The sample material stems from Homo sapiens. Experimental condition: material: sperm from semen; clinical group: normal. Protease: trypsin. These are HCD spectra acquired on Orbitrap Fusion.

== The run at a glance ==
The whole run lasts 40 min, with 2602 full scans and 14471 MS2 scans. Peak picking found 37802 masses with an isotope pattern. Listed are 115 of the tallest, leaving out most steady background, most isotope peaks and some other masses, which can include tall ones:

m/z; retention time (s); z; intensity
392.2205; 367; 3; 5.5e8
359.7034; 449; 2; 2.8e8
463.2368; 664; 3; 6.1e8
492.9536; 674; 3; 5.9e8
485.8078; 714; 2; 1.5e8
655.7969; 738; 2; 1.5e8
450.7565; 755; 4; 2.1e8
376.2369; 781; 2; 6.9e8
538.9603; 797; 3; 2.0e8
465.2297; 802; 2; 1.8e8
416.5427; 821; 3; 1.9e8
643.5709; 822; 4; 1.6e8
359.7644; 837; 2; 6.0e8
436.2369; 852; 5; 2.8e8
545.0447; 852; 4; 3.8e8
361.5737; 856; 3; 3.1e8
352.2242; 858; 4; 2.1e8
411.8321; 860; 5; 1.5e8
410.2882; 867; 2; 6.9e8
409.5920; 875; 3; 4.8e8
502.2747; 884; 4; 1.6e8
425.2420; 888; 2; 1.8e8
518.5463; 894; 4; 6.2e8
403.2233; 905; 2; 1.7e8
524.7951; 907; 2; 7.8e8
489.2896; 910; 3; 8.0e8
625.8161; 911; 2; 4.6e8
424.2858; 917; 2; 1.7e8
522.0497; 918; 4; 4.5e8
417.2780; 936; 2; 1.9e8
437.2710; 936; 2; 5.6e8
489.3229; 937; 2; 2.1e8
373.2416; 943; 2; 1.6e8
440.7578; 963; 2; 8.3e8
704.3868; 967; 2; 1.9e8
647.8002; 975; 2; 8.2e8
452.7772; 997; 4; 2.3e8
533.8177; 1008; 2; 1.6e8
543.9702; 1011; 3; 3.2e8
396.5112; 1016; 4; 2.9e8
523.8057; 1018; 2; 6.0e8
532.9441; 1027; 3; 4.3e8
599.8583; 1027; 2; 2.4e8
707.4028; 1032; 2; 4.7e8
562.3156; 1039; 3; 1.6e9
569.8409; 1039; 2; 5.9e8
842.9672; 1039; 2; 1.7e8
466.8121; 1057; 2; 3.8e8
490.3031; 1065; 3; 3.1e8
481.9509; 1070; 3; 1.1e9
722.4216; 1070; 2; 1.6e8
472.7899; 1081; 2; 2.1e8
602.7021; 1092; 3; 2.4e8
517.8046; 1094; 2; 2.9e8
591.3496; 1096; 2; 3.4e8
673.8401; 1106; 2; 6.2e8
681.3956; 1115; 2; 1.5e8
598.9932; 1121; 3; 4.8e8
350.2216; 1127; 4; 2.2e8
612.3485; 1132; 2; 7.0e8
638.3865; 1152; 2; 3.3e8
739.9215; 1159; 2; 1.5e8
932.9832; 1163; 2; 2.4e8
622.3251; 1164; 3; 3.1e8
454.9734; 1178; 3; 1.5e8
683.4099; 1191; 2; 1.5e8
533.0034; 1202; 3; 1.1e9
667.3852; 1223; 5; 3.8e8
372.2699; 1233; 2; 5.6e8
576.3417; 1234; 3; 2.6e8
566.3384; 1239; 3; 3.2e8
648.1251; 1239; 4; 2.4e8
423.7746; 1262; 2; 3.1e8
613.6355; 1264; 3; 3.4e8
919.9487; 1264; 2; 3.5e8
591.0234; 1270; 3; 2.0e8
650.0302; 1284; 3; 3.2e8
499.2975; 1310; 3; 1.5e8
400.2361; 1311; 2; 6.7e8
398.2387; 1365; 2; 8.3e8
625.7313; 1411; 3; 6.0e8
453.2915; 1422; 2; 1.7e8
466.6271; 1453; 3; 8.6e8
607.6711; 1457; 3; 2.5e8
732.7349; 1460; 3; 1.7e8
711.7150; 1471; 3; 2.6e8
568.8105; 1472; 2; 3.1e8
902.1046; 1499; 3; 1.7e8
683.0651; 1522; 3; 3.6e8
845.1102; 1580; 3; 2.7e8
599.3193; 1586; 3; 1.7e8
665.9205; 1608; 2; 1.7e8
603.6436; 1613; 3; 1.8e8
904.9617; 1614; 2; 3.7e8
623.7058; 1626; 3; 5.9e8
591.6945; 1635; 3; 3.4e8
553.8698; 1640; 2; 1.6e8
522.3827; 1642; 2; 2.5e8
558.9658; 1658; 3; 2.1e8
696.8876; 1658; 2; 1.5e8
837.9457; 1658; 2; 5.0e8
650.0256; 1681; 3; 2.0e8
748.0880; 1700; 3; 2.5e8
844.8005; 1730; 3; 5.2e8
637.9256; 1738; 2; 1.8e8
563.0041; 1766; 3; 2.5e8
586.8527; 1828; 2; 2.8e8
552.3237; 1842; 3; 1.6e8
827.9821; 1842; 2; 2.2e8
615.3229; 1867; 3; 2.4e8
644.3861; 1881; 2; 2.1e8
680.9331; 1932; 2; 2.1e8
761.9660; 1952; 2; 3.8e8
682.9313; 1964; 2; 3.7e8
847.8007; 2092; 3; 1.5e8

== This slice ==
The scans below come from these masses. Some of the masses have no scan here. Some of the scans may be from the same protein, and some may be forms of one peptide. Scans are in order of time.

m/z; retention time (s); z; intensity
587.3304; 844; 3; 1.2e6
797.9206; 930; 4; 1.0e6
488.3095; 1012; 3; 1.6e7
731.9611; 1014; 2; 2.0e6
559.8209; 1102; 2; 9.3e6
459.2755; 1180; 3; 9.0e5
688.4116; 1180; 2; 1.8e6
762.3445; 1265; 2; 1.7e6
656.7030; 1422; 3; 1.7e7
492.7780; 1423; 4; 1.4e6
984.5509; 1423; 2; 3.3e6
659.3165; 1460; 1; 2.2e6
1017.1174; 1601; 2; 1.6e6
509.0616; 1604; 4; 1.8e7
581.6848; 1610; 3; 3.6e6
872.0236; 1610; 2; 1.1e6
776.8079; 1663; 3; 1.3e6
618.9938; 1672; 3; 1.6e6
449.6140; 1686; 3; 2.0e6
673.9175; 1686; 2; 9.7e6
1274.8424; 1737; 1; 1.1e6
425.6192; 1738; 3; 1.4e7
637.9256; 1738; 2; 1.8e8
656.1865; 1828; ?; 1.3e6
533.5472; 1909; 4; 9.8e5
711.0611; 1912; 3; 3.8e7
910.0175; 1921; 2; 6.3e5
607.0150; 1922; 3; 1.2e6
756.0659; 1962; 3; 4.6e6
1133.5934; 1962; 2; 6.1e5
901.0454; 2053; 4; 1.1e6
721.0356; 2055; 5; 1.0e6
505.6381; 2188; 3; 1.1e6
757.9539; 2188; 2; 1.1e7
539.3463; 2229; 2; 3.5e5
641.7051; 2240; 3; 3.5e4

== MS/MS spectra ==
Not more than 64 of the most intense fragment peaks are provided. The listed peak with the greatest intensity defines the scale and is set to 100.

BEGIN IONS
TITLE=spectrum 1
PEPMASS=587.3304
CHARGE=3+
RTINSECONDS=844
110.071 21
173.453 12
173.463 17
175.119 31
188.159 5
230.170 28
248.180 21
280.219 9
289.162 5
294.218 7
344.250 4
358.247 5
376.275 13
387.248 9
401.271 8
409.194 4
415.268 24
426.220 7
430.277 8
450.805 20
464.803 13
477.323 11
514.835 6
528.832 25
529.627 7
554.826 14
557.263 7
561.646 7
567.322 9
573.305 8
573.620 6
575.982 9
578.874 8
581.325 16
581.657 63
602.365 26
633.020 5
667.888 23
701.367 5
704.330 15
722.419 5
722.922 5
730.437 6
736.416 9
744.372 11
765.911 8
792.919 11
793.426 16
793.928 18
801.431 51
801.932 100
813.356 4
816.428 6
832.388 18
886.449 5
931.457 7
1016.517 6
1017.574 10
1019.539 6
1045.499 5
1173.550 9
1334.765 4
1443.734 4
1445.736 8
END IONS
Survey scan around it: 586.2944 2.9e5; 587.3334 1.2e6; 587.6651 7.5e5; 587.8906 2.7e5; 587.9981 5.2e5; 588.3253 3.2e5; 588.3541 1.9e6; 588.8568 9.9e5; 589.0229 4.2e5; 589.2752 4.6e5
Best hit: [TMT6plex]-K[TMT6plex]QNVQFMHNR [confident, 99%]
From: Ubiquitin carboxyl-terminal hydrolase 9X (USP9X, Q93008)
Fragment ions: 581.657 = p-NH3^3, 175.119 = y1, 230.170 = whole tag, 602.365 = b6^2, 528.832 = b5^2, 415.268 = b3^2, 667.888 = b7^2, 110.071 = Imm-H, 832.388 = y6, 581.325 = p-H2O^3, 704.330 = y5, 464.803 = b4^2, 736.416 = b8^2, 1173.550 = y9, 931.457 = y7, 426.220 = y3, 557.263 = y4, 294.218 = b1^2, 1045.499 = y8, 289.162 = y2, 358.247 = b2^2, 1334.765 = b7, 409.194 = y3-NH3

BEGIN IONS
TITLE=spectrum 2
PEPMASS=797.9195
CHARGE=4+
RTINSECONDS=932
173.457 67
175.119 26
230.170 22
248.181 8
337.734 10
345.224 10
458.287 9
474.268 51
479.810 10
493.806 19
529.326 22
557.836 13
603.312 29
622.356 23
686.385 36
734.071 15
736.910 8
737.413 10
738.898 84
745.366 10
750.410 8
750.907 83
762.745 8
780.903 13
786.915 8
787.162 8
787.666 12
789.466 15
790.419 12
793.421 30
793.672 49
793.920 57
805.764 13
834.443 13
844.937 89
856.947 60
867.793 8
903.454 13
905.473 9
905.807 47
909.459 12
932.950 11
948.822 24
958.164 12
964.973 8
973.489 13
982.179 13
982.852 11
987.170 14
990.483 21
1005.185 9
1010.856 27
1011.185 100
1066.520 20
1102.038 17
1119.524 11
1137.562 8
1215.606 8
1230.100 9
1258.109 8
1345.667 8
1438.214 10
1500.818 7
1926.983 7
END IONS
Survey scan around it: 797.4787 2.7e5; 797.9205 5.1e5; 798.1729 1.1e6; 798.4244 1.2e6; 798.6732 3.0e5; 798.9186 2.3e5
Best hit: [TMT6plex]-SK[TMT6plex]GPSAAGEQEPDK[TMT6plex]ESGASVDEVAR [confident, 99%]
From: Methionine aminopeptidase 2 (METAP2, P50579)
Fragment ions: 844.937 = y14^2, 738.898 = y12^2, 750.907 = b11^2, 856.947 = b13^2, 793.920 = p-NH3^4 M+1, 474.268 = y4, 793.672 = p-NH3^4, 905.807 = b21^3, 686.385 = b10^2, 793.421 = p-H2O^4, 175.119 = y1, 948.822 = b22^3, 622.356 = b9^2, 529.326 = b7^2, 230.170 = whole tag, 990.483 = y10, 1066.520 = y18^2, 493.806 = b6^2, 1102.038 = y19^2, 973.489 = y16^2, 834.443 = b19^3, 903.454 = y9, 557.836 = b8^2, 958.164 = y24^3, 909.459 = y15^2, 1119.524 = y11, 337.734 = b2^2, 345.224 = y3, 458.287 = b5^2, 762.745 = b16^3, 1137.562 = y20^2, 1258.109 = y23^2, 964.973 = y16-NH3^2, 1500.818 = b11

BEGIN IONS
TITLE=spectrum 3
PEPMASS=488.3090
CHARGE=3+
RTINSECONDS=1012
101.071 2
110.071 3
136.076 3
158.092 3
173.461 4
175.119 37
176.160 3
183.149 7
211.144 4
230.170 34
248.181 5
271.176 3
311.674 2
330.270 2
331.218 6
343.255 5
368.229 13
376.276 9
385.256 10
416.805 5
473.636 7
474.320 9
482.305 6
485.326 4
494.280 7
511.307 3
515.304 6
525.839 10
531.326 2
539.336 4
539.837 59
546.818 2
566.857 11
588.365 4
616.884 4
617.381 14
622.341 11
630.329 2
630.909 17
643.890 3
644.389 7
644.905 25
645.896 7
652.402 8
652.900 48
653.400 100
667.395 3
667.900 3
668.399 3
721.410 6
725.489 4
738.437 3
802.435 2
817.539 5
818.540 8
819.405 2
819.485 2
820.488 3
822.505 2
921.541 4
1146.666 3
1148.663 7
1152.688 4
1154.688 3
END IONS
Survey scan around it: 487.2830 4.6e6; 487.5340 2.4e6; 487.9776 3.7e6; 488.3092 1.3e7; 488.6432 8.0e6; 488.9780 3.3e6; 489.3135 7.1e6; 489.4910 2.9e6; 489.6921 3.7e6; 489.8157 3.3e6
Best hit: [TMT6plex]-TYQVK[TMT6plex]PIR [confident, 99%]
From: Methionine aminopeptidase 2 (METAP2, P50579)
Fragment ions: 539.837 = b5^2, 175.119 = y1, 230.170 = whole tag, 644.905 = b7^2, 368.229 = y3-NH3, 566.857 = y7^2, 622.341 = b3, 385.256 = y3, 494.280 = b2, 331.218 = b1, 482.305 = p-H2O^3, 721.410 = b4, 588.365 = b6^2, 725.489 = y4-NH3, 485.326 = y6^2, 158.092 = y1-NH3, 136.076 = Imm-Y, 271.176 = y2-NH3, 531.326 = b5-NH3^2, 101.071 = Imm-Q

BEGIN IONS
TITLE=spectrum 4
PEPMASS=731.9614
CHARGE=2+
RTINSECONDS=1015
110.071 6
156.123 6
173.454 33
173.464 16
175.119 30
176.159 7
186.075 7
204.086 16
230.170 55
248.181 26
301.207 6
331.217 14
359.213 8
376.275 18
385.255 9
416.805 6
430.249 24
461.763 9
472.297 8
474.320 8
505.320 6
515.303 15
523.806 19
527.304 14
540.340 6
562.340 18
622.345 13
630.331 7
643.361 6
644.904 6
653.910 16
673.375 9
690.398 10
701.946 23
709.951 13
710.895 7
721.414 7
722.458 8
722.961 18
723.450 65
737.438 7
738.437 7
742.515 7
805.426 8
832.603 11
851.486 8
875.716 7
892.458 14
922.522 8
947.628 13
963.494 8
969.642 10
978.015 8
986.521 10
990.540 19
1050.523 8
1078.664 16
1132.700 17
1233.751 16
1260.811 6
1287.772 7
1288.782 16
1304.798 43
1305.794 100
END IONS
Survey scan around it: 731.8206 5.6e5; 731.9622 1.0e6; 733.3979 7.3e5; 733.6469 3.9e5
The same neutral mass as scan 3, at another charge and at about the same time. Recurring here: that scan's b1, b3, b4, b7^2, y1 and y3.
Best hit: [TMT6plex]-TYQVK[TMT6plex]PIR [confident, 99%]
From: Methionine aminopeptidase 2 (METAP2, P50579)
Fragment ions: 723.450 = p-NH3^2, 230.170 = whole tag, 175.119 = y1, 722.961 = p-H2O^2, 1132.700 = y7, 1078.664 = b5, 331.217 = b1, 622.345 = b3, 969.642 = y6, 385.255 = y3, 721.414 = b4, 742.515 = y4, 644.904 = b7^2

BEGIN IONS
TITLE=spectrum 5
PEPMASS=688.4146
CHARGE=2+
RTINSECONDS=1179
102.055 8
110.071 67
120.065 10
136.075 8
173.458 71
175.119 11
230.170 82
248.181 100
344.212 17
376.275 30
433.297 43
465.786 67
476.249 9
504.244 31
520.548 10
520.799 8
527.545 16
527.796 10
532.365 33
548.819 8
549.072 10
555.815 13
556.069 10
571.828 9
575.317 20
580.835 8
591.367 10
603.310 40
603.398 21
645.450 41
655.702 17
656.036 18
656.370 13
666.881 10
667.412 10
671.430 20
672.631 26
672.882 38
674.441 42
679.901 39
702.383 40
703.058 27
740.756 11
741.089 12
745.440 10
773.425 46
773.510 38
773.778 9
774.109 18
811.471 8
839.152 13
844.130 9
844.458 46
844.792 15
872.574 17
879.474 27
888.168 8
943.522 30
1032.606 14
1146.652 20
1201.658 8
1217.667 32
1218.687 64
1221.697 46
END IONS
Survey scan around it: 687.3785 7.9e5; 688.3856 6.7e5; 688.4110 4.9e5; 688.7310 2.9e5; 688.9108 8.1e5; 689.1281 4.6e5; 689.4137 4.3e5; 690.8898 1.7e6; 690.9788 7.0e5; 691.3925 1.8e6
Best hit: [TMT6plex]-NC[Carbamidomethyl]VVAAVGK[TMT6plex] [probable, 90%]
From: WD repeat-containing protein 41 (WDR41, Q9HAD4)
Fragment ions: 230.170 = whole tag, 844.458 = b6, 773.425 = b5, 433.297 = y2, 674.441 = y5, 603.310 = b3, 702.383 = b4, 679.901 = p-NH3^2, 773.510 = y6, 532.365 = y3, 504.244 = b2, 943.522 = b7, 376.275 = y1, 603.398 = y4, 575.317 = a3, 344.212 = b1, 872.574 = y7, 1032.606 = y8, 476.249 = a2

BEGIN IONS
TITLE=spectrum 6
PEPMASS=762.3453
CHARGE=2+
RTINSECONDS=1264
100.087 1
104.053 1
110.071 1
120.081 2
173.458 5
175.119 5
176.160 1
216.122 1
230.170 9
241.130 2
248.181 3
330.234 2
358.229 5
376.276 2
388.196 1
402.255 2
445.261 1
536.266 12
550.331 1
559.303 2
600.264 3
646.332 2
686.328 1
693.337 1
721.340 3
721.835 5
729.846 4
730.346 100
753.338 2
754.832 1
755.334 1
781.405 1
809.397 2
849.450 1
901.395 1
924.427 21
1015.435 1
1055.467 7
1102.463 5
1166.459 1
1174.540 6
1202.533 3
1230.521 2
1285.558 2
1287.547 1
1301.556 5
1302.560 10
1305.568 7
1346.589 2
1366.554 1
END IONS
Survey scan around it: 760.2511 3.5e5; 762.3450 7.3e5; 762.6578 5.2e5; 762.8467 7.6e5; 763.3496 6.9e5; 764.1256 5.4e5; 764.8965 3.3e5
Best hit: [TMT6plex]-QSNSYDMFM[Oxidation]R [confident, 99%]
From: Aspartate--tRNA ligase, cytoplasmic (DARS1, P14868)
Fragment ions: 730.346 = p-CH4SO^2, 924.427 = b6, 536.266 = y4-CH4SO, 230.170 = whole tag, 1055.467 = b7, 1174.540 = a8, 175.119 = y1, 358.229 = b1, 1102.463 = y9-CH4SO, 1202.533 = b8, 600.264 = y4, 120.081 = Imm-F, 330.234 = a1, 646.332 = b4, 559.303 = b3, 753.338 = p-H2O^2, 809.397 = b5, 781.405 = a5, 1166.459 = y9, 445.261 = b2, 1015.435 = y8-CH4SO, 104.053 = Imm-M

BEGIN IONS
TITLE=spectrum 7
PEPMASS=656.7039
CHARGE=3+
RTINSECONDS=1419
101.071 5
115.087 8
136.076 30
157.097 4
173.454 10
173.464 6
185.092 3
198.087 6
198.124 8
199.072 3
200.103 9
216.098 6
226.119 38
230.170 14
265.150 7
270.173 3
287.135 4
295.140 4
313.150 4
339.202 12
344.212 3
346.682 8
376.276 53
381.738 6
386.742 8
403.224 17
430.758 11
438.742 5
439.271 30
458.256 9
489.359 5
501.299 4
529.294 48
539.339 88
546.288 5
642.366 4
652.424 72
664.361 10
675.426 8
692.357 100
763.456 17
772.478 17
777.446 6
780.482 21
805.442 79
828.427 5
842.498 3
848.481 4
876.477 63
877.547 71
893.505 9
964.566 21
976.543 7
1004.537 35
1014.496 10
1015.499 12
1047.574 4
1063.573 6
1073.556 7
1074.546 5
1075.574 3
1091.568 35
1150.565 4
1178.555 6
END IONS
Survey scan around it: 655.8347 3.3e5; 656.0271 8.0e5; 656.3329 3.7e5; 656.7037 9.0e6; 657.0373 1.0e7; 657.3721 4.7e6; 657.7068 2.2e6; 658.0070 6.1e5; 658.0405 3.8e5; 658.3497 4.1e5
Best hit: [TMT6plex]-NNAYLAQSPQLYK[TMT6plex] [confident, 99%]
From: Aspartate--tRNA ligase, cytoplasmic (DARS1, P14868)
Fragment ions: 692.357 = b4, 539.339 = y2, 805.442 = b5, 652.424 = y3, 876.477 = b6, 376.276 = y1, 529.294 = b3, 226.119 = PQ internal, 1004.537 = b7, 1091.568 = b8, 136.076 = Imm-Y, 439.271 = y5^2, 780.482 = y4, 964.566 = y6, 763.456 = y4-NH3, 230.170 = whole tag, 339.202 = PQL internal, 430.758 = y5-NH3^2, 664.361 = a4, 200.103 = AQ internal, 458.256 = b2, 198.124 = PQ-CO internal, 1073.556 = b8-H2O, 976.543 = a7, 198.087 = QS-H2O internal, 777.446 = a5, 1063.573 = a8, 216.098 = QS internal, 1074.546 = b8-NH3, 101.071 = Imm-Q, 287.135 = AQS internal, 501.299 = a3, 313.150 = QSP internal, 295.140 = QSP-H2O internal, 848.481 = a6, 157.097 = SP-CO internal, 344.212 = b1, 185.092 = SP internal, 270.173 = y2^2

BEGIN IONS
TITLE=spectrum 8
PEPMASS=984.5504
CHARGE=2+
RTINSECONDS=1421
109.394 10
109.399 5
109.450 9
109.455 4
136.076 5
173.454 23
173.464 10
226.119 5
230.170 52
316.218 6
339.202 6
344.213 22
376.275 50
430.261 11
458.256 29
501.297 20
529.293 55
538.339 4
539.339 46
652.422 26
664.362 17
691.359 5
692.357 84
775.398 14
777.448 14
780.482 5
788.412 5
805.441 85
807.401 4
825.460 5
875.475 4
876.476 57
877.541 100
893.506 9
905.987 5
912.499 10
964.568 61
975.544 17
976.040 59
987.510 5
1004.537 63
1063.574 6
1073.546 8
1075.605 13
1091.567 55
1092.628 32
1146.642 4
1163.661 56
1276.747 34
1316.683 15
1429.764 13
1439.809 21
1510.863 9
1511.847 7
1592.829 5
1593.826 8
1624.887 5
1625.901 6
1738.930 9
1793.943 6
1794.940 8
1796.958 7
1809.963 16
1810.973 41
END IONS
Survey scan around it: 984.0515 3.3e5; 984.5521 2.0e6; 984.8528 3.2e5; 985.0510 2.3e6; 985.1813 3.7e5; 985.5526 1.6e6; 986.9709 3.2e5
Same neutral mass as scan 7, in a different charge state and at about the same time. Recurring here: scan 7's b6, b7, b8, y1, y2, y3, y4 and y6.
Best hit: [TMT6plex]-NNAYLAQSPQLYK[TMT6plex] [confident, 99%]
From: Aspartate--tRNA ligase, cytoplasmic (DARS1, P14868)
Fragment ions: 877.541 = y5, 805.441 = b5, 692.357 = b4, 1004.537 = b7, 964.568 = y6, 976.040 = p-NH3^2, 876.476 = b6, 1163.661 = y8, 529.293 = b3, 1091.567 = b8, 230.170 = whole tag, 376.275 = y1, 539.339 = y2, 1276.747 = y9, 1092.628 = y7, 458.256 = b2, 652.422 = y3, 344.213 = b1, 1439.809 = y10, 501.297 = a3, 664.362 = a4, 975.544 = p-H2O^2, 1316.683 = b10, 777.448 = a5, 1429.764 = b11, 1075.605 = y7-NH3, 430.261 = a2, 1593.826 = b12 M+1, 1063.574 = a8, 1625.901 = y12 M+1, 339.202 = PQL internal, 316.218 = a1, 1624.887 = y12, 136.076 = Imm-Y, 987.510 = b7-NH3, 788.412 = b5-NH3, 780.482 = y4, 1592.829 = b12, 226.119 = PQ internal, 1146.642 = y8-NH3

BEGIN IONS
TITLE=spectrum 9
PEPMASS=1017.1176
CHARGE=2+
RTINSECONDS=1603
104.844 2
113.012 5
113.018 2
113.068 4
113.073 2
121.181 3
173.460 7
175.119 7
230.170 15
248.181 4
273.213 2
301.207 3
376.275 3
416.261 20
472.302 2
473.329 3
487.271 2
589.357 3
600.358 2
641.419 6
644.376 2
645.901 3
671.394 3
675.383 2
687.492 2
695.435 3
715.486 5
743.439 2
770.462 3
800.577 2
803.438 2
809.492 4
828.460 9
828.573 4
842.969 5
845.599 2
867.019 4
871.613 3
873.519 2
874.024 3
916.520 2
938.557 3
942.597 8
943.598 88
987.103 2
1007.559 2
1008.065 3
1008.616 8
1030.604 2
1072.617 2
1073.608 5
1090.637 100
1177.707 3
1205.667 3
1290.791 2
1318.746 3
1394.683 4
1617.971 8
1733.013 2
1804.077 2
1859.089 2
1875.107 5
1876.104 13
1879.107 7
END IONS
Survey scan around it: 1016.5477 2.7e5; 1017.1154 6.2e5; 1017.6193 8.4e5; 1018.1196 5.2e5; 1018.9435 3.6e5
Best hit: [TMT6plex]-AGK[TMT6plex]LDPHLVLDQLR [confident, 99%]
From: Myosin-9 (MYH9, P35579) (or a close relative)
Fragment ions: 1090.637 = y9, 943.598 = b5, 416.261 = y3, 230.170 = whole tag, 1617.971 = b11, 175.119 = y1, 1073.608 = y9-NH3, 715.486 = b3, 828.573 = b4, 867.019 = y13^2, 809.492 = b11^2, 1318.746 = y11, 1205.667 = y10, 645.901 = b8^2, 695.435 = b9^2, 874.024 = b12^2 M+1, 301.207 = b1, 1177.707 = b7, 589.357 = b7^2, 743.439 = y6, 273.213 = a1, 675.383 = PHLVLD internal, 873.519 = b12^2, 687.492 = a3, 1733.013 = y13, 1072.617 = y9-H2O, 644.376 = y5, 1290.791 = b8, 800.577 = a4

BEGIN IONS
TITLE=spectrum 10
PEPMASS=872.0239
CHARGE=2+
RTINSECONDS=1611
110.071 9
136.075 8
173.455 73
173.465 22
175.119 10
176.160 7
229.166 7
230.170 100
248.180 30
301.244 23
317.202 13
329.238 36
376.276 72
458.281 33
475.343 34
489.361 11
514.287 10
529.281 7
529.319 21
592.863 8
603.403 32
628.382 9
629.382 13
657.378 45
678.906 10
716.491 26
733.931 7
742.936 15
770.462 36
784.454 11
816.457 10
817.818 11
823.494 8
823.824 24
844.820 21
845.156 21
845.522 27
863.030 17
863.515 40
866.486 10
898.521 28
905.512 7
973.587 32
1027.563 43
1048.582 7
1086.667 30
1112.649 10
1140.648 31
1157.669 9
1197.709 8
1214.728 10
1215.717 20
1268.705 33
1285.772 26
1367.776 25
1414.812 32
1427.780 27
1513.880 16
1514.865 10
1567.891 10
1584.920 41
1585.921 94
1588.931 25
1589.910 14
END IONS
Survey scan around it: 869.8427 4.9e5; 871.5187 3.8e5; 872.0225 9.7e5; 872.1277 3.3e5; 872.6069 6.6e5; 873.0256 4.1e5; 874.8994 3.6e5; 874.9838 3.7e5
Best hit: [TMT6plex]-VEAQLQELQVK[TMT6plex] [confident, 99%]
From: Myosin-9 (MYH9, P35579)
Fragment ions: 230.170 = whole tag, 376.276 = y1, 657.378 = b4, 1027.563 = b7, 863.515 = p-NH3^2, 770.462 = b5, 329.238 = b1, 475.343 = y2, 458.281 = b2, 1268.705 = b9, 973.587 = y6, 1414.812 = y10, 603.403 = y3, 1140.648 = b8, 1086.667 = y7, 898.521 = b6, 845.522 = y5, 716.491 = y4, 1285.772 = y9, 1367.776 = b10, 301.244 = a1, 529.319 = b3, 629.382 = a4, 1214.728 = y8, 1112.649 = a8, 1197.709 = y8-NH3

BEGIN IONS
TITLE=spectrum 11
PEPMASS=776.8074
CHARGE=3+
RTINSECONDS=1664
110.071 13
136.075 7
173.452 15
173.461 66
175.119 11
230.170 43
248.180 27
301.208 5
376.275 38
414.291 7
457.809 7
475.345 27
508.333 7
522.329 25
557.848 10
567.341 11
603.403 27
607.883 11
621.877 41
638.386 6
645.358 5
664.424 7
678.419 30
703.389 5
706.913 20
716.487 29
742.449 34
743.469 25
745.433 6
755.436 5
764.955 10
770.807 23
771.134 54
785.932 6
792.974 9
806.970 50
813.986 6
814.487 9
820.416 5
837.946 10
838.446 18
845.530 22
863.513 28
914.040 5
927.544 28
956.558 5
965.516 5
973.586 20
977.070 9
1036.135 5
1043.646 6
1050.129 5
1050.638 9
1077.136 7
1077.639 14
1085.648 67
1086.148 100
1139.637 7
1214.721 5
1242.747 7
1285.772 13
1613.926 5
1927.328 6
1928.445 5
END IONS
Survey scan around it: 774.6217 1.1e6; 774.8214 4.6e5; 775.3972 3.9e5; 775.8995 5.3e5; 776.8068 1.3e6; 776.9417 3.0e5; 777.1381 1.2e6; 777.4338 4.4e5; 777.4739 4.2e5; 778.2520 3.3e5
Relative to scan 10, the neutral mass is about 585.37 Da heavier. The peaks in common include scan 10's y1, y2, y3, y4, y5, y6, y8 and y9. Shifted by that mass: that scan's b2 to 1043.646 (b4 here), b4 to 1242.747 (b6 here).
Best hit: [TMT6plex]-K[Succinyl]K[TMT6plex]VEAQLQELQVK[TMT6plex] [likely, 80%]
From: Myosin-9 (MYH9, P35579), if the peptide is right
Fragment ions: 771.134 = p-NH3^3, 806.970 = b9^2, 230.170 = whole tag, 621.877 = b6^2, 376.275 = y1, 742.449 = b8^2, 678.419 = b7^2, 716.487 = y4, 927.544 = b11^2, 863.513 = b10^2, 603.403 = y3, 475.345 = y2, 522.329 = b4^2, 770.807 = p-H2O^3, 845.530 = y5, 973.586 = y6, 1285.772 = y9, 557.848 = b5^2, 977.070 = b12^2, 1242.747 = b6, 457.809 = b3^2, 1043.646 = b4, 1214.721 = y8, 956.558 = y6-NH3

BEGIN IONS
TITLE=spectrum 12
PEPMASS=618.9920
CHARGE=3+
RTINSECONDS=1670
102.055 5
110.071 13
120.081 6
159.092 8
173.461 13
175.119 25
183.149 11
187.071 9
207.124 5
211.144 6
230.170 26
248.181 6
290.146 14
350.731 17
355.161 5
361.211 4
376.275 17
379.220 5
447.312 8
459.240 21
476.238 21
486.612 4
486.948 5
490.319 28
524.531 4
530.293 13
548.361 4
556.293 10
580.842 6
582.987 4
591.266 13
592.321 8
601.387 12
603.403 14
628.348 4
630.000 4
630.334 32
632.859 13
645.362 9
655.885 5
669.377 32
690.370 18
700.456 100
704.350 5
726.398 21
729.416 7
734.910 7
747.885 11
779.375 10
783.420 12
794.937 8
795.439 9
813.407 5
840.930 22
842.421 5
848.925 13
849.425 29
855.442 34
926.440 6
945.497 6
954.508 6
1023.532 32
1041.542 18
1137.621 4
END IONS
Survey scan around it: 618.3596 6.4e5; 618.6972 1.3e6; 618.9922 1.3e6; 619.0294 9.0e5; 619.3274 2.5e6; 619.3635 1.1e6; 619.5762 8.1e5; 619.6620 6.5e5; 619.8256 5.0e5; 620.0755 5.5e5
Best hit: [TMT6plex]-MN[Deamidated]DIVK[TMT6plex]EFEDR [confident, 99%]
From: Arginine--tRNA ligase, cytoplasmic (RARS1, P54136)
Fragment ions: 230.170 = whole tag, 175.119 = y1, 840.930 = b10^2, 476.238 = b2, 690.370 = y9^2, 290.146 = y2, 591.266 = b3, 632.859 = y8^2, 783.420 = b9^2, 747.885 = y10^2, 645.362 = b7^2, 120.081 = Imm-F, 580.842 = b6^2, 102.055 = Imm-E, 704.350 = b4, 361.211 = b1

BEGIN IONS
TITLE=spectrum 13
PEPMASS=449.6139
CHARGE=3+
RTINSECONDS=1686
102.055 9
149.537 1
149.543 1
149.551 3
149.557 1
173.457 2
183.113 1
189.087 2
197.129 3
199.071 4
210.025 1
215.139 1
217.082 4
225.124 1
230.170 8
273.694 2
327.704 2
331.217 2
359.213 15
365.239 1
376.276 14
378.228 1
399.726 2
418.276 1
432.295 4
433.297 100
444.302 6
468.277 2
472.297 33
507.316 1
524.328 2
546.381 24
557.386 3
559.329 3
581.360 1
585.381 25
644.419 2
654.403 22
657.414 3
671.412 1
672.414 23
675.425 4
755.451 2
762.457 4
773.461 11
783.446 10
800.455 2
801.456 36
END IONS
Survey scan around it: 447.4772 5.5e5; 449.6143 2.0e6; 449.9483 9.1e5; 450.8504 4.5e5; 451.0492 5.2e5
Best hit: [TMT6plex]-EILSELGK[TMT6plex] [confident, 99%]
From: Stalled ribosome sensor GCN1 (GCN1, Q92616)
Fragment ions: 433.297 = y2, 801.456 = b5, 472.297 = b2, 585.381 = b3, 546.381 = y3, 672.414 = b4, 654.403 = b4-H2O, 359.213 = b1, 376.276 = y1, 773.461 = a5, 783.446 = b5-H2O, 102.055 = Imm-E, 230.170 = whole tag, 444.302 = a2, 199.071 = SE-H2O internal, 217.082 = SE internal, 675.425 = y4, 762.457 = y5, 657.414 = y4-H2O, 557.386 = a3, 189.087 = SE-CO internal, 273.694 = y3^2, 331.217 = a1, 644.419 = a4

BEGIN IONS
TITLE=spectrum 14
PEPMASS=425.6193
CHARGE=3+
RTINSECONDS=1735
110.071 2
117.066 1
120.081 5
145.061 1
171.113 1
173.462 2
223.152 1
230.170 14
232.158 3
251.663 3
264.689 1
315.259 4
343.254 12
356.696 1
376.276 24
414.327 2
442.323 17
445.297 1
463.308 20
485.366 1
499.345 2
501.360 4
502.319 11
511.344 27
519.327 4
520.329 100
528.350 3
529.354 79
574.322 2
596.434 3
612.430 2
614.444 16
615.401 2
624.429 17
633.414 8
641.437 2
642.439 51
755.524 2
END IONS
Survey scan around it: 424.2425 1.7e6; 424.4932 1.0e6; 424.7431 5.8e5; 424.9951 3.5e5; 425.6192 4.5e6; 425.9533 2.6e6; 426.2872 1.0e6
Best hit: [TMT6plex]-LVSLIGSK[TMT6plex] [confident, 99%]
From: Proteasome subunit alpha type-1 (PSMA1, P25786)
Fragment ions: 520.329 = y3, 529.354 = b3, 642.439 = b4, 511.344 = b3-H2O, 376.276 = y1, 463.308 = y2, 624.429 = b4-H2O, 442.323 = b2, 614.444 = a4, 230.170 = whole tag, 343.254 = b1, 502.319 = y3-H2O, 633.414 = y4, 315.259 = a1, 501.360 = a3, 232.158 = y2^2, 251.663 = y3-H2O^2, 414.327 = a2, 615.401 = y4-H2O, 755.524 = b5, 145.061 = GS internal, 117.066 = GS-CO internal, 171.113 = IG internal, 223.152 = y2-H2O^2, 445.297 = y2-H2O

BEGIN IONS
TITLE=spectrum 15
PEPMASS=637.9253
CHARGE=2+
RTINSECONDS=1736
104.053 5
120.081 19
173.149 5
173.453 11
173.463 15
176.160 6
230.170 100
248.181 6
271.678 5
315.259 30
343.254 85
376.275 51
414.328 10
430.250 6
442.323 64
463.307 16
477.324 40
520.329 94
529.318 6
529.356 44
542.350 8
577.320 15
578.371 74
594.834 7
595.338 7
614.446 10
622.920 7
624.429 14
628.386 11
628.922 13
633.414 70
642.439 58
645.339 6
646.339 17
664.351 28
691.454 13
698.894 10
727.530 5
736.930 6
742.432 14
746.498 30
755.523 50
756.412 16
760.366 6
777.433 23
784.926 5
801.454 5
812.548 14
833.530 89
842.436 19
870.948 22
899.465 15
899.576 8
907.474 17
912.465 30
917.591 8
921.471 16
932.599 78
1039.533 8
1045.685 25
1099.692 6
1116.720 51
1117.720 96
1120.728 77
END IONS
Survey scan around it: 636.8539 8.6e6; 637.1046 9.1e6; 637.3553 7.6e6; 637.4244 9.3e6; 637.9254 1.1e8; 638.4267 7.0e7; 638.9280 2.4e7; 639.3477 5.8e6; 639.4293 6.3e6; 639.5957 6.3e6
Same neutral mass as scan 14, in a different charge state and at about the same time. Shared peaks include that scan's b2, b3, b4, b5, y1, y2, y3 and y4.
Best hit: [TMT6plex]-LVSLIGSK[TMT6plex] [confident, 99%]
From: Proteasome subunit alpha type-1 (PSMA1, P25786)
Fragment ions: 230.170 = whole tag, 520.329 = y3, 833.530 = y6, 343.254 = b1, 932.599 = y7, 633.414 = y4, 442.323 = b2, 642.439 = b4, 376.275 = y1, 755.523 = b5, 529.356 = b3, 315.259 = a1, 746.498 = y5, 463.307 = y2, 812.548 = b6, 624.429 = b4-H2O, 628.922 = p-H2O^2, 614.446 = a4, 414.328 = a2, 899.576 = b7, 727.530 = a5

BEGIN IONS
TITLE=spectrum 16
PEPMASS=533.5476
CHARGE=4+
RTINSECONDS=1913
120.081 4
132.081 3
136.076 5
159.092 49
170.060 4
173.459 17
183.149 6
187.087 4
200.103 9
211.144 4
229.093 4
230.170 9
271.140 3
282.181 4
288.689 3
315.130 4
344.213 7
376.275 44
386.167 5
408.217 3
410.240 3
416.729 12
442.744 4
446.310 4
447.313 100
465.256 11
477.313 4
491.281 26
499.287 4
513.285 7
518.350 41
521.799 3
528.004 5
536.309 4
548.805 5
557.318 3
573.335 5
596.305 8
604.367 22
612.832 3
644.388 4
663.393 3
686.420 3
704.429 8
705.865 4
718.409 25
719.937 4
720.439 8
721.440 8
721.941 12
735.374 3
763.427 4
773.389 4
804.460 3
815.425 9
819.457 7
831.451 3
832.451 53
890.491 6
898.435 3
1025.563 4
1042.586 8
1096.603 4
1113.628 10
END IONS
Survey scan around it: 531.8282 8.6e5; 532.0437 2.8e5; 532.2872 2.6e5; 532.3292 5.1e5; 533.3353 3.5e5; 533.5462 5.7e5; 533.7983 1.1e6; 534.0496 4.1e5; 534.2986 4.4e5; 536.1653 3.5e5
Best hit: [TMT6plex]-NFINNPLAQADWAAK[TMT6plex] [confident, 99%]
From: Myosin-9 (MYH9, P35579)
Fragment ions: 447.313 = y2, 832.451 = b5, 159.092 = Imm-W, 376.275 = y1, 518.350 = y3, 491.281 = b2, 718.409 = b4, 604.367 = b3, 1113.628 = b8, 815.425 = b5-NH3, 230.170 = whole tag, 200.103 = AQ internal, 704.429 = y4, 1042.586 = b7, 596.305 = PLAQAD internal, 344.213 = b1, 819.457 = y5, 183.149 = PL-CO internal, 890.491 = y6, 386.167 = AQAD internal, 282.181 = PLA internal, 1025.563 = b7-NH3, 229.093 = NN internal, 1096.603 = b8-NH3, 315.130 = QAD internal, 211.144 = PL internal, 120.081 = Imm-F, 804.460 = a5, 410.240 = PLAQ internal, 271.140 = AQA internal, 686.420 = y4-H2O

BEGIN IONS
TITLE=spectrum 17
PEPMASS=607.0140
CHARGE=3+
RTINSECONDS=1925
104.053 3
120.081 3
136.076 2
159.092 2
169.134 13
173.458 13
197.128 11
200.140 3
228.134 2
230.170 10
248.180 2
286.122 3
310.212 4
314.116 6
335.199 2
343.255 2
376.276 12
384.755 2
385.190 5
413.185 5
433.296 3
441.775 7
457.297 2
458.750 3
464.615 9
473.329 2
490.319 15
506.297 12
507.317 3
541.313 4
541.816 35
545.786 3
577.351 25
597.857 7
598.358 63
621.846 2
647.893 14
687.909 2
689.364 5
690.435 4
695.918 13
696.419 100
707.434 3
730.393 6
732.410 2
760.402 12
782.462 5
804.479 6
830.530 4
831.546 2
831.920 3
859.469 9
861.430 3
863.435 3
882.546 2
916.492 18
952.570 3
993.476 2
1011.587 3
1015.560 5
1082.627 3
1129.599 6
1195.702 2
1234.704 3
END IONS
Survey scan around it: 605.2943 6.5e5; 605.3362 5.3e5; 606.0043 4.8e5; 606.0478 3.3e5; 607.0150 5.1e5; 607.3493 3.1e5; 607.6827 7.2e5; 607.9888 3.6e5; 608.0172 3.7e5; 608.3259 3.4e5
Best hit: [TMT6plex]-LWC[Carbamidomethyl]AVGVNLSGGK[TMT6plex] [confident, 99%]
From: C-Jun-amino-terminal kinase-interacting protein 4 (SPAG9, O60271)
Fragment ions: 577.351 = y4, 916.492 = b6, 490.319 = y3, 760.402 = b4, 376.276 = y1, 230.170 = whole tag, 859.469 = b5, 1129.599 = b8, 804.479 = y6, 1015.560 = b7, 689.364 = b3, 690.435 = y5, 433.296 = y2, 732.410 = a4, 343.255 = b1, 159.092 = Imm-W, 228.134 = AVG internal

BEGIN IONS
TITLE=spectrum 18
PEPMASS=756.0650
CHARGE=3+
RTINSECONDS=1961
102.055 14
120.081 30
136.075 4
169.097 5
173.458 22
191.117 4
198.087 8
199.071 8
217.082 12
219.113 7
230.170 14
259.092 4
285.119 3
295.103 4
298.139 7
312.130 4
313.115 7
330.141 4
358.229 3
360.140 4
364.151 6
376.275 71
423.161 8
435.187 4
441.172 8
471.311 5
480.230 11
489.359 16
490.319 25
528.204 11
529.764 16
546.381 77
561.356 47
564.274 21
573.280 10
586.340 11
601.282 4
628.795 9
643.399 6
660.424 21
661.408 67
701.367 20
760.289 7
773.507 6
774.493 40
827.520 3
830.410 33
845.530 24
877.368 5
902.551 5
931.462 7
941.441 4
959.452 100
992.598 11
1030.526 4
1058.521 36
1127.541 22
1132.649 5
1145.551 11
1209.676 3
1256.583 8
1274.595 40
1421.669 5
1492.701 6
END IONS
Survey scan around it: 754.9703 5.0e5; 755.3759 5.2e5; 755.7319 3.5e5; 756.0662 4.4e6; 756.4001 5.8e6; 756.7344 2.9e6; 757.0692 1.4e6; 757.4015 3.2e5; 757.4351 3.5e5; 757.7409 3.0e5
Best hit: [TMT6plex]-QLDDEEVSEFALDGLK[TMT6plex] [confident, 99%]
From: Stalled ribosome sensor GCN1 (GCN1, Q92616)
Fragment ions: 959.452 = b6, 546.381 = y3, 376.275 = y1, 661.408 = y4, 774.493 = y5, 1274.595 = b9, 1058.521 = b7, 830.410 = b5, 120.081 = Imm-F, 845.530 = y6, 1127.541 = b8-H2O, 701.367 = b4, 489.359 = y2, 230.170 = whole tag, 102.055 = Imm-E, 217.082 = SE internal, 1145.551 = b8, 586.340 = b3, 992.598 = y7, 1256.583 = b9-H2O, 199.071 = SE-H2O internal, 931.462 = a6, 219.113 = FA internal, 1492.701 = b11, 364.151 = SEF internal, 643.399 = y4-H2O, 471.311 = b2, 1421.669 = b10, 1030.526 = a7, 191.117 = FA-CO internal, 435.187 = SEFA internal, 941.441 = b6-H2O, 259.092 = EE internal, 358.229 = b1, 827.520 = y6-H2O

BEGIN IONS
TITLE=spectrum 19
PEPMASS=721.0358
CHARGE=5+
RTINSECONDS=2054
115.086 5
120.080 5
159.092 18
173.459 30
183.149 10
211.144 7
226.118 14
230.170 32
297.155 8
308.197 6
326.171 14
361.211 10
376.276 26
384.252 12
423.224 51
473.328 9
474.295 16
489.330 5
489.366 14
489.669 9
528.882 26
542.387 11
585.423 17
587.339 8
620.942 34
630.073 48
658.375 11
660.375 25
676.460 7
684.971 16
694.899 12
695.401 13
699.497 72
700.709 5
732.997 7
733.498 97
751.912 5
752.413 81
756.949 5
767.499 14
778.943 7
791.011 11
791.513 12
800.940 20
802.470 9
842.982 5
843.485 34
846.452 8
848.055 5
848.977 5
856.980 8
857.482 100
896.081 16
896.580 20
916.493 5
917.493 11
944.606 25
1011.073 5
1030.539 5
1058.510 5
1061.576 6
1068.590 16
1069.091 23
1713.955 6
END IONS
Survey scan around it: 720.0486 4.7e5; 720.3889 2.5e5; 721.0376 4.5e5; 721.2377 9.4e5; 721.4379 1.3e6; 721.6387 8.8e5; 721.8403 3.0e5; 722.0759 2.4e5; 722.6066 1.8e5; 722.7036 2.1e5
Best hit: [TMT6plex]-MIWWANK[TMT6plex]DPLPPLDPQAIK[TMT6plex]PILK[TMT6plex] [confident, 99%]
From: Stalled ribosome sensor GCN1 (GCN1, Q92616)
Fragment ions: 857.482 = b10^2, 733.498 = y9^2, 752.413 = b8^2, 699.497 = y4, 423.224 = DPLP internal, 630.073 = y13^3, 620.942 = y7^2, 230.170 = whole tag, 376.276 = y1, 528.882 = y5^2, 660.375 = b3, 944.606 = y13^2, 1069.091 = b14^2 M+1, 896.580 = y12^2 M+1, 800.940 = b9^2, 159.092 = Imm-W, 585.423 = y6^2, 896.081 = y12^2, 474.295 = b2, 684.971 = y8^2, 1068.590 = b14^2, 767.499 = PQAIK[TMT6plex] internal, 226.118 = PQ internal, 326.171 = DPL internal, 695.401 = b7^2 M+1, 694.899 = b7^2, 791.513 = y10^2 M+1, 658.375 = ANK[TMT6plex]D internal, 791.011 = y10^2, 542.387 = AIK[TMT6plex] internal, 917.493 = b5, 361.211 = b1, 183.149 = PL-CO internal, 297.155 = PQA internal, 846.452 = b4, 587.339 = NK[TMT6plex]D internal, 676.460 = y8-NH3^2, 211.144 = PL internal, 308.197 = PLP internal, 1713.955 = b10, 1011.073 = b13^2, 489.330 = y9^3

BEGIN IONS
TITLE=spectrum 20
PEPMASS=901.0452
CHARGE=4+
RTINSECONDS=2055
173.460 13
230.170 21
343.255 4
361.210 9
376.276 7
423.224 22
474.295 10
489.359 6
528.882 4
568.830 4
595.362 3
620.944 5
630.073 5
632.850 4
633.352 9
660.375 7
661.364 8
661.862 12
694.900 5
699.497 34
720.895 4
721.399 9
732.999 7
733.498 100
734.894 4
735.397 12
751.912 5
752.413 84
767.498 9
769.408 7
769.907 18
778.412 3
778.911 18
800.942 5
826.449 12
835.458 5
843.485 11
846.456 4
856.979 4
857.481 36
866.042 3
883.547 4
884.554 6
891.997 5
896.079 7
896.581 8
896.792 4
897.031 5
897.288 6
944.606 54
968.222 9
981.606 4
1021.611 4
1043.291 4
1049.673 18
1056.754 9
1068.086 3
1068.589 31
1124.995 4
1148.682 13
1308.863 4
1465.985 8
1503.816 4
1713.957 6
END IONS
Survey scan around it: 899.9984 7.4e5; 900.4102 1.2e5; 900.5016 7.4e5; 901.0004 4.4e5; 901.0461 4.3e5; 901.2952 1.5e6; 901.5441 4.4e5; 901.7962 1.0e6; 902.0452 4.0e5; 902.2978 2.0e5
Same neutral mass as scan 19, at another charge and at about the same time. Shared peaks include scan 19's y1, y4, y5^2, y7^2, y9^2, y12^2, y13^2 and y13^3.
Best hit: [TMT6plex]-MIWWANK[TMT6plex]DPLPPLDPQAIK[TMT6plex]PILK[TMT6plex] [confident, 99%]
From: Stalled ribosome sensor GCN1 (GCN1, Q92616)
Fragment ions: 733.498 = y9^2, 752.413 = b8^2, 944.606 = y13^2, 857.481 = b10^2, 699.497 = y4, 1068.589 = b14^2, 423.224 = DPLP internal, 230.170 = whole tag, 1049.673 = y15^2, 474.295 = b2, 968.222 = b19^3, 361.210 = b1, 1056.754 = y5, 767.498 = PQAIK[TMT6plex] internal, 1465.985 = y9, 896.581 = y12^2 M+1, 896.079 = y12^2, 660.375 = b3, 376.276 = y1, 1713.957 = b10, 489.359 = y2, 630.073 = y13^3, 694.900 = b7^2, 800.942 = b9^2, 620.944 = y7^2, 896.792 = p-NH3^4, 528.882 = y5^2, 846.456 = b4, 1503.816 = b8, 1043.291 = y21^3

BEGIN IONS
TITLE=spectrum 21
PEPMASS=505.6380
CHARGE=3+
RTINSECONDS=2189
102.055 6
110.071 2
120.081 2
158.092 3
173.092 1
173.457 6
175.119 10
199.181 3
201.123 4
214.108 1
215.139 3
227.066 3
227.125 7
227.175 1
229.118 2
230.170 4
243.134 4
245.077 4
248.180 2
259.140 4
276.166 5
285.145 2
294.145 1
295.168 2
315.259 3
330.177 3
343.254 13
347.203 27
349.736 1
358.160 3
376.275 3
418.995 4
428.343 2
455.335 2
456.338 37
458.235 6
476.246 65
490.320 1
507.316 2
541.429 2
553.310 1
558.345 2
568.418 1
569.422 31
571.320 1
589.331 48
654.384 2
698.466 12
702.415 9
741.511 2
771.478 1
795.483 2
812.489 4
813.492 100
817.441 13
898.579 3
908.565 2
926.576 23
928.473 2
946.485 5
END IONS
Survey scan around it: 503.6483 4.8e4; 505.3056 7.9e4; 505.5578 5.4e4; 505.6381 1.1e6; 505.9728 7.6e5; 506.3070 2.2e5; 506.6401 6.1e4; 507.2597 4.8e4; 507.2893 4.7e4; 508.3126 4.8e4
Best hit: [TMT6plex]-IIIEDLLEATR [confident, 99%]
From: Stalled ribosome sensor GCN1 (GCN1, Q92616)
Fragment ions: 813.492 = b5, 476.246 = y4, 589.331 = y5, 456.338 = b2, 569.422 = b3, 347.203 = y3, 926.576 = b6, 817.441 = y7, 343.254 = b1, 698.466 = b4, 175.119 = y1, 702.415 = y6, 102.055 = Imm-E, 458.235 = y4-H2O, 276.166 = y2, 946.485 = y8, 230.170 = whole tag, 259.140 = y2-NH3, 243.134 = IE internal, 245.077 = ED internal, 201.123 = DL-CO internal, 227.066 = ED-H2O internal, 158.092 = y1-NH3, 330.177 = y3-NH3, 215.139 = IE-CO internal, 358.160 = IED internal, 315.259 = a1, 199.181 = II-CO internal, 898.579 = a6, 295.168 = y5^2, 795.483 = b5-H2O, 928.473 = y8-H2O, 229.118 = DL internal, 541.429 = a3, 428.343 = a2, 908.565 = b6-H2O, 173.092 = AT internal, 227.175 = II internal, 571.320 = y5-H2O

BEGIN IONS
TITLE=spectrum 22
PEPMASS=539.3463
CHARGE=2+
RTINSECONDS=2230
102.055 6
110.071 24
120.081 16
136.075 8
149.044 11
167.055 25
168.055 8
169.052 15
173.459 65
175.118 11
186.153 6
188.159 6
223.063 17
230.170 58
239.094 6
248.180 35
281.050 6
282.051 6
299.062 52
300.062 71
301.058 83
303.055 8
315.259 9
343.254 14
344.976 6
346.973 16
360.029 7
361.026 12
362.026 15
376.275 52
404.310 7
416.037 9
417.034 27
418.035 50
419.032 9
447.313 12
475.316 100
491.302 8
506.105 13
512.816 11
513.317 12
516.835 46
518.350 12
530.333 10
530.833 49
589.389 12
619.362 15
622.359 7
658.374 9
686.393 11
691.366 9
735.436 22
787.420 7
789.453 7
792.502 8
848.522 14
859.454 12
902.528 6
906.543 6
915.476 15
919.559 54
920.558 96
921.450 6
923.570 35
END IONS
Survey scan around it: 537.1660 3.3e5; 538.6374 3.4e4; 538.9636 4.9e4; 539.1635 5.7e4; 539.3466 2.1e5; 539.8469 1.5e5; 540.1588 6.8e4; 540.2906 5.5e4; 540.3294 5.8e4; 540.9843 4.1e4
Best hit: no confident match

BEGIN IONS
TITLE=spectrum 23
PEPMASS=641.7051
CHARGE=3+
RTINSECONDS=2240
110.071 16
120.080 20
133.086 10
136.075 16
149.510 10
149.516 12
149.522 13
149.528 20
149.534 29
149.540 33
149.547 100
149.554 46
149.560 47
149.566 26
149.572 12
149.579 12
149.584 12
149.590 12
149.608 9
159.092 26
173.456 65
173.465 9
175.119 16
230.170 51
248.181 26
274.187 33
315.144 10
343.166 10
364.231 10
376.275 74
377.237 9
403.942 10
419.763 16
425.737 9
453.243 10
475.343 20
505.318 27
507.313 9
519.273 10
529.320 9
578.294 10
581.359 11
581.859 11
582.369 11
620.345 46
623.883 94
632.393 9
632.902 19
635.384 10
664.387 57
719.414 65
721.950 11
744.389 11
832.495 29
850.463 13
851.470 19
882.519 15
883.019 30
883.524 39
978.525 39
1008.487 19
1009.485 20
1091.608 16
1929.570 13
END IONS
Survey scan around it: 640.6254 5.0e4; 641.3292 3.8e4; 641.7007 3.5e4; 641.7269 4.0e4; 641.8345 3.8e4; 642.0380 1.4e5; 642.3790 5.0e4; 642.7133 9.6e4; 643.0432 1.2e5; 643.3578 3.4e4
Best hit: [TMT6plex]-LSSFWQLIVDEK[TMT6plex] [confident, 99%]
From: Stalled ribosome sensor GCN1 (GCN1, Q92616)
Fragment ions: 376.275 = y1, 719.414 = y4, 664.387 = b4, 230.170 = whole tag, 620.345 = y3, 978.525 = b6, 832.495 = y5, 505.318 = y2, 159.092 = Imm-W, 120.080 = Imm-F, 1091.608 = b7, 850.463 = b5

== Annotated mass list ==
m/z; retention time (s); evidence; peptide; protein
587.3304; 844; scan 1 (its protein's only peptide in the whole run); [TMT6plex]-K[TMT6plex]QNVQFMHNR; USP9X (rests on one peptide)
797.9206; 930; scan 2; [TMT6plex]-SK[TMT6plex]GPSAAGEQEPDK[TMT6plex]ESGASVDEVAR; METAP2
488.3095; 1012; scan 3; [TMT6plex]-TYQVK[TMT6plex]PIR; METAP2
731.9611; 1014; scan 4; [TMT6plex]-TYQVK[TMT6plex]PIR; METAP2
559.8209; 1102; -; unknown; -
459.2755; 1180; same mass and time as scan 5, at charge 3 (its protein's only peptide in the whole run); [TMT6plex]-NC[Carbamidomethyl]VVAAVGK[TMT6plex]; WDR41 (rests on one peptide)
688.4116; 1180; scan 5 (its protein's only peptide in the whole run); [TMT6plex]-NC[Carbamidomethyl]VVAAVGK[TMT6plex]; WDR41 (rests on one peptide)
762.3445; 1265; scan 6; [TMT6plex]-QSNSYDMFM[Oxidation]R; DARS1
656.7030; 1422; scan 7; [TMT6plex]-NNAYLAQSPQLYK[TMT6plex]; DARS1
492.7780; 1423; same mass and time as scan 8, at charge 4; [TMT6plex]-NNAYLAQSPQLYK[TMT6plex]; DARS1
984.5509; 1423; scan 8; [TMT6plex]-NNAYLAQSPQLYK[TMT6plex]; DARS1
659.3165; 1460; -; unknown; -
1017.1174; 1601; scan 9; [TMT6plex]-AGK[TMT6plex]LDPHLVLDQLR; MYH9 (or a close relative)
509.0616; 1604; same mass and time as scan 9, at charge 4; [TMT6plex]-AGK[TMT6plex]LDPHLVLDQLR; MYH9 (or a close relative)
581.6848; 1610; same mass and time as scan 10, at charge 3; [TMT6plex]-VEAQLQELQVK[TMT6plex]; MYH9
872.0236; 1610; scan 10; [TMT6plex]-VEAQLQELQVK[TMT6plex]; MYH9
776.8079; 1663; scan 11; [TMT6plex]-K[Succinyl]K[TMT6plex]VEAQLQELQVK[TMT6plex] (uncertain); MYH9, if the peptide is right
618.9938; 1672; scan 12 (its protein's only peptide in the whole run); [TMT6plex]-MN[Deamidated]DIVK[TMT6plex]EFEDR; RARS1 (rests on one peptide)
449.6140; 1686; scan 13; [TMT6plex]-EILSELGK[TMT6plex]; GCN1
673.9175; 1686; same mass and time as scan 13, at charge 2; [TMT6plex]-EILSELGK[TMT6plex]; GCN1
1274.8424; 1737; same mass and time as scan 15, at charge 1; [TMT6plex]-LVSLIGSK[TMT6plex]; PSMA1
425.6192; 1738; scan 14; [TMT6plex]-LVSLIGSK[TMT6plex]; PSMA1
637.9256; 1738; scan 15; [TMT6plex]-LVSLIGSK[TMT6plex]; PSMA1
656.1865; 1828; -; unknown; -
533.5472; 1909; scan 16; [TMT6plex]-NFINNPLAQADWAAK[TMT6plex]; MYH9
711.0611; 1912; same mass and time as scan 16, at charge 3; [TMT6plex]-NFINNPLAQADWAAK[TMT6plex]; MYH9
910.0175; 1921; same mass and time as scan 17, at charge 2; [TMT6plex]-LWC[Carbamidomethyl]AVGVNLSGGK[TMT6plex]; SPAG9
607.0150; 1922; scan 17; [TMT6plex]-LWC[Carbamidomethyl]AVGVNLSGGK[TMT6plex]; SPAG9
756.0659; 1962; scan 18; [TMT6plex]-QLDDEEVSEFALDGLK[TMT6plex]; GCN1
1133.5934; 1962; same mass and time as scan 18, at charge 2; [TMT6plex]-QLDDEEVSEFALDGLK[TMT6plex]; GCN1
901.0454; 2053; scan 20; [TMT6plex]-MIWWANK[TMT6plex]DPLPPLDPQAIK[TMT6plex]PILK[TMT6plex]; GCN1
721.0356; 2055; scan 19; [TMT6plex]-MIWWANK[TMT6plex]DPLPPLDPQAIK[TMT6plex]PILK[TMT6plex]; GCN1
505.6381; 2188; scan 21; [TMT6plex]-IIIEDLLEATR; GCN1
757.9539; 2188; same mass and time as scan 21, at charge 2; [TMT6plex]-IIIEDLLEATR; GCN1
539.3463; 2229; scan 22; unknown; -
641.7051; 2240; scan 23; [TMT6plex]-LSSFWQLIVDEK[TMT6plex]; GCN1

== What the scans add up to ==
- Scans 2, 3 and 4: 2 peptides of Methionine aminopeptidase 2 (METAP2, P50579). These scans cover residues 45-69 and 319-326 of its 478 residues.
- Scans 6, 7 and 8: 2 peptides of Aspartate--tRNA ligase, cytoplasmic (DARS1, P14868). These scans cover residues 242-254 and 412-421 of its 501 residues.
- Scans 9, 10 and 16: 3 peptides of Myosin-9 (MYH9, P35579). These scans cover residues 15-29, 680-693 and 1250-1260 of its 1960 residues. 1 of the peptides could also come from a close relative. Scan 11 may belong here too.
- Scans 13, 18, 19, 20, 21 and 23: 5 peptides of Stalled ribosome sensor GCN1 (GCN1, Q92616). These scans cover residues 28-35, 510-521, 2051-2066, 2151-2161 and 2573-2595 of its 2671 residues.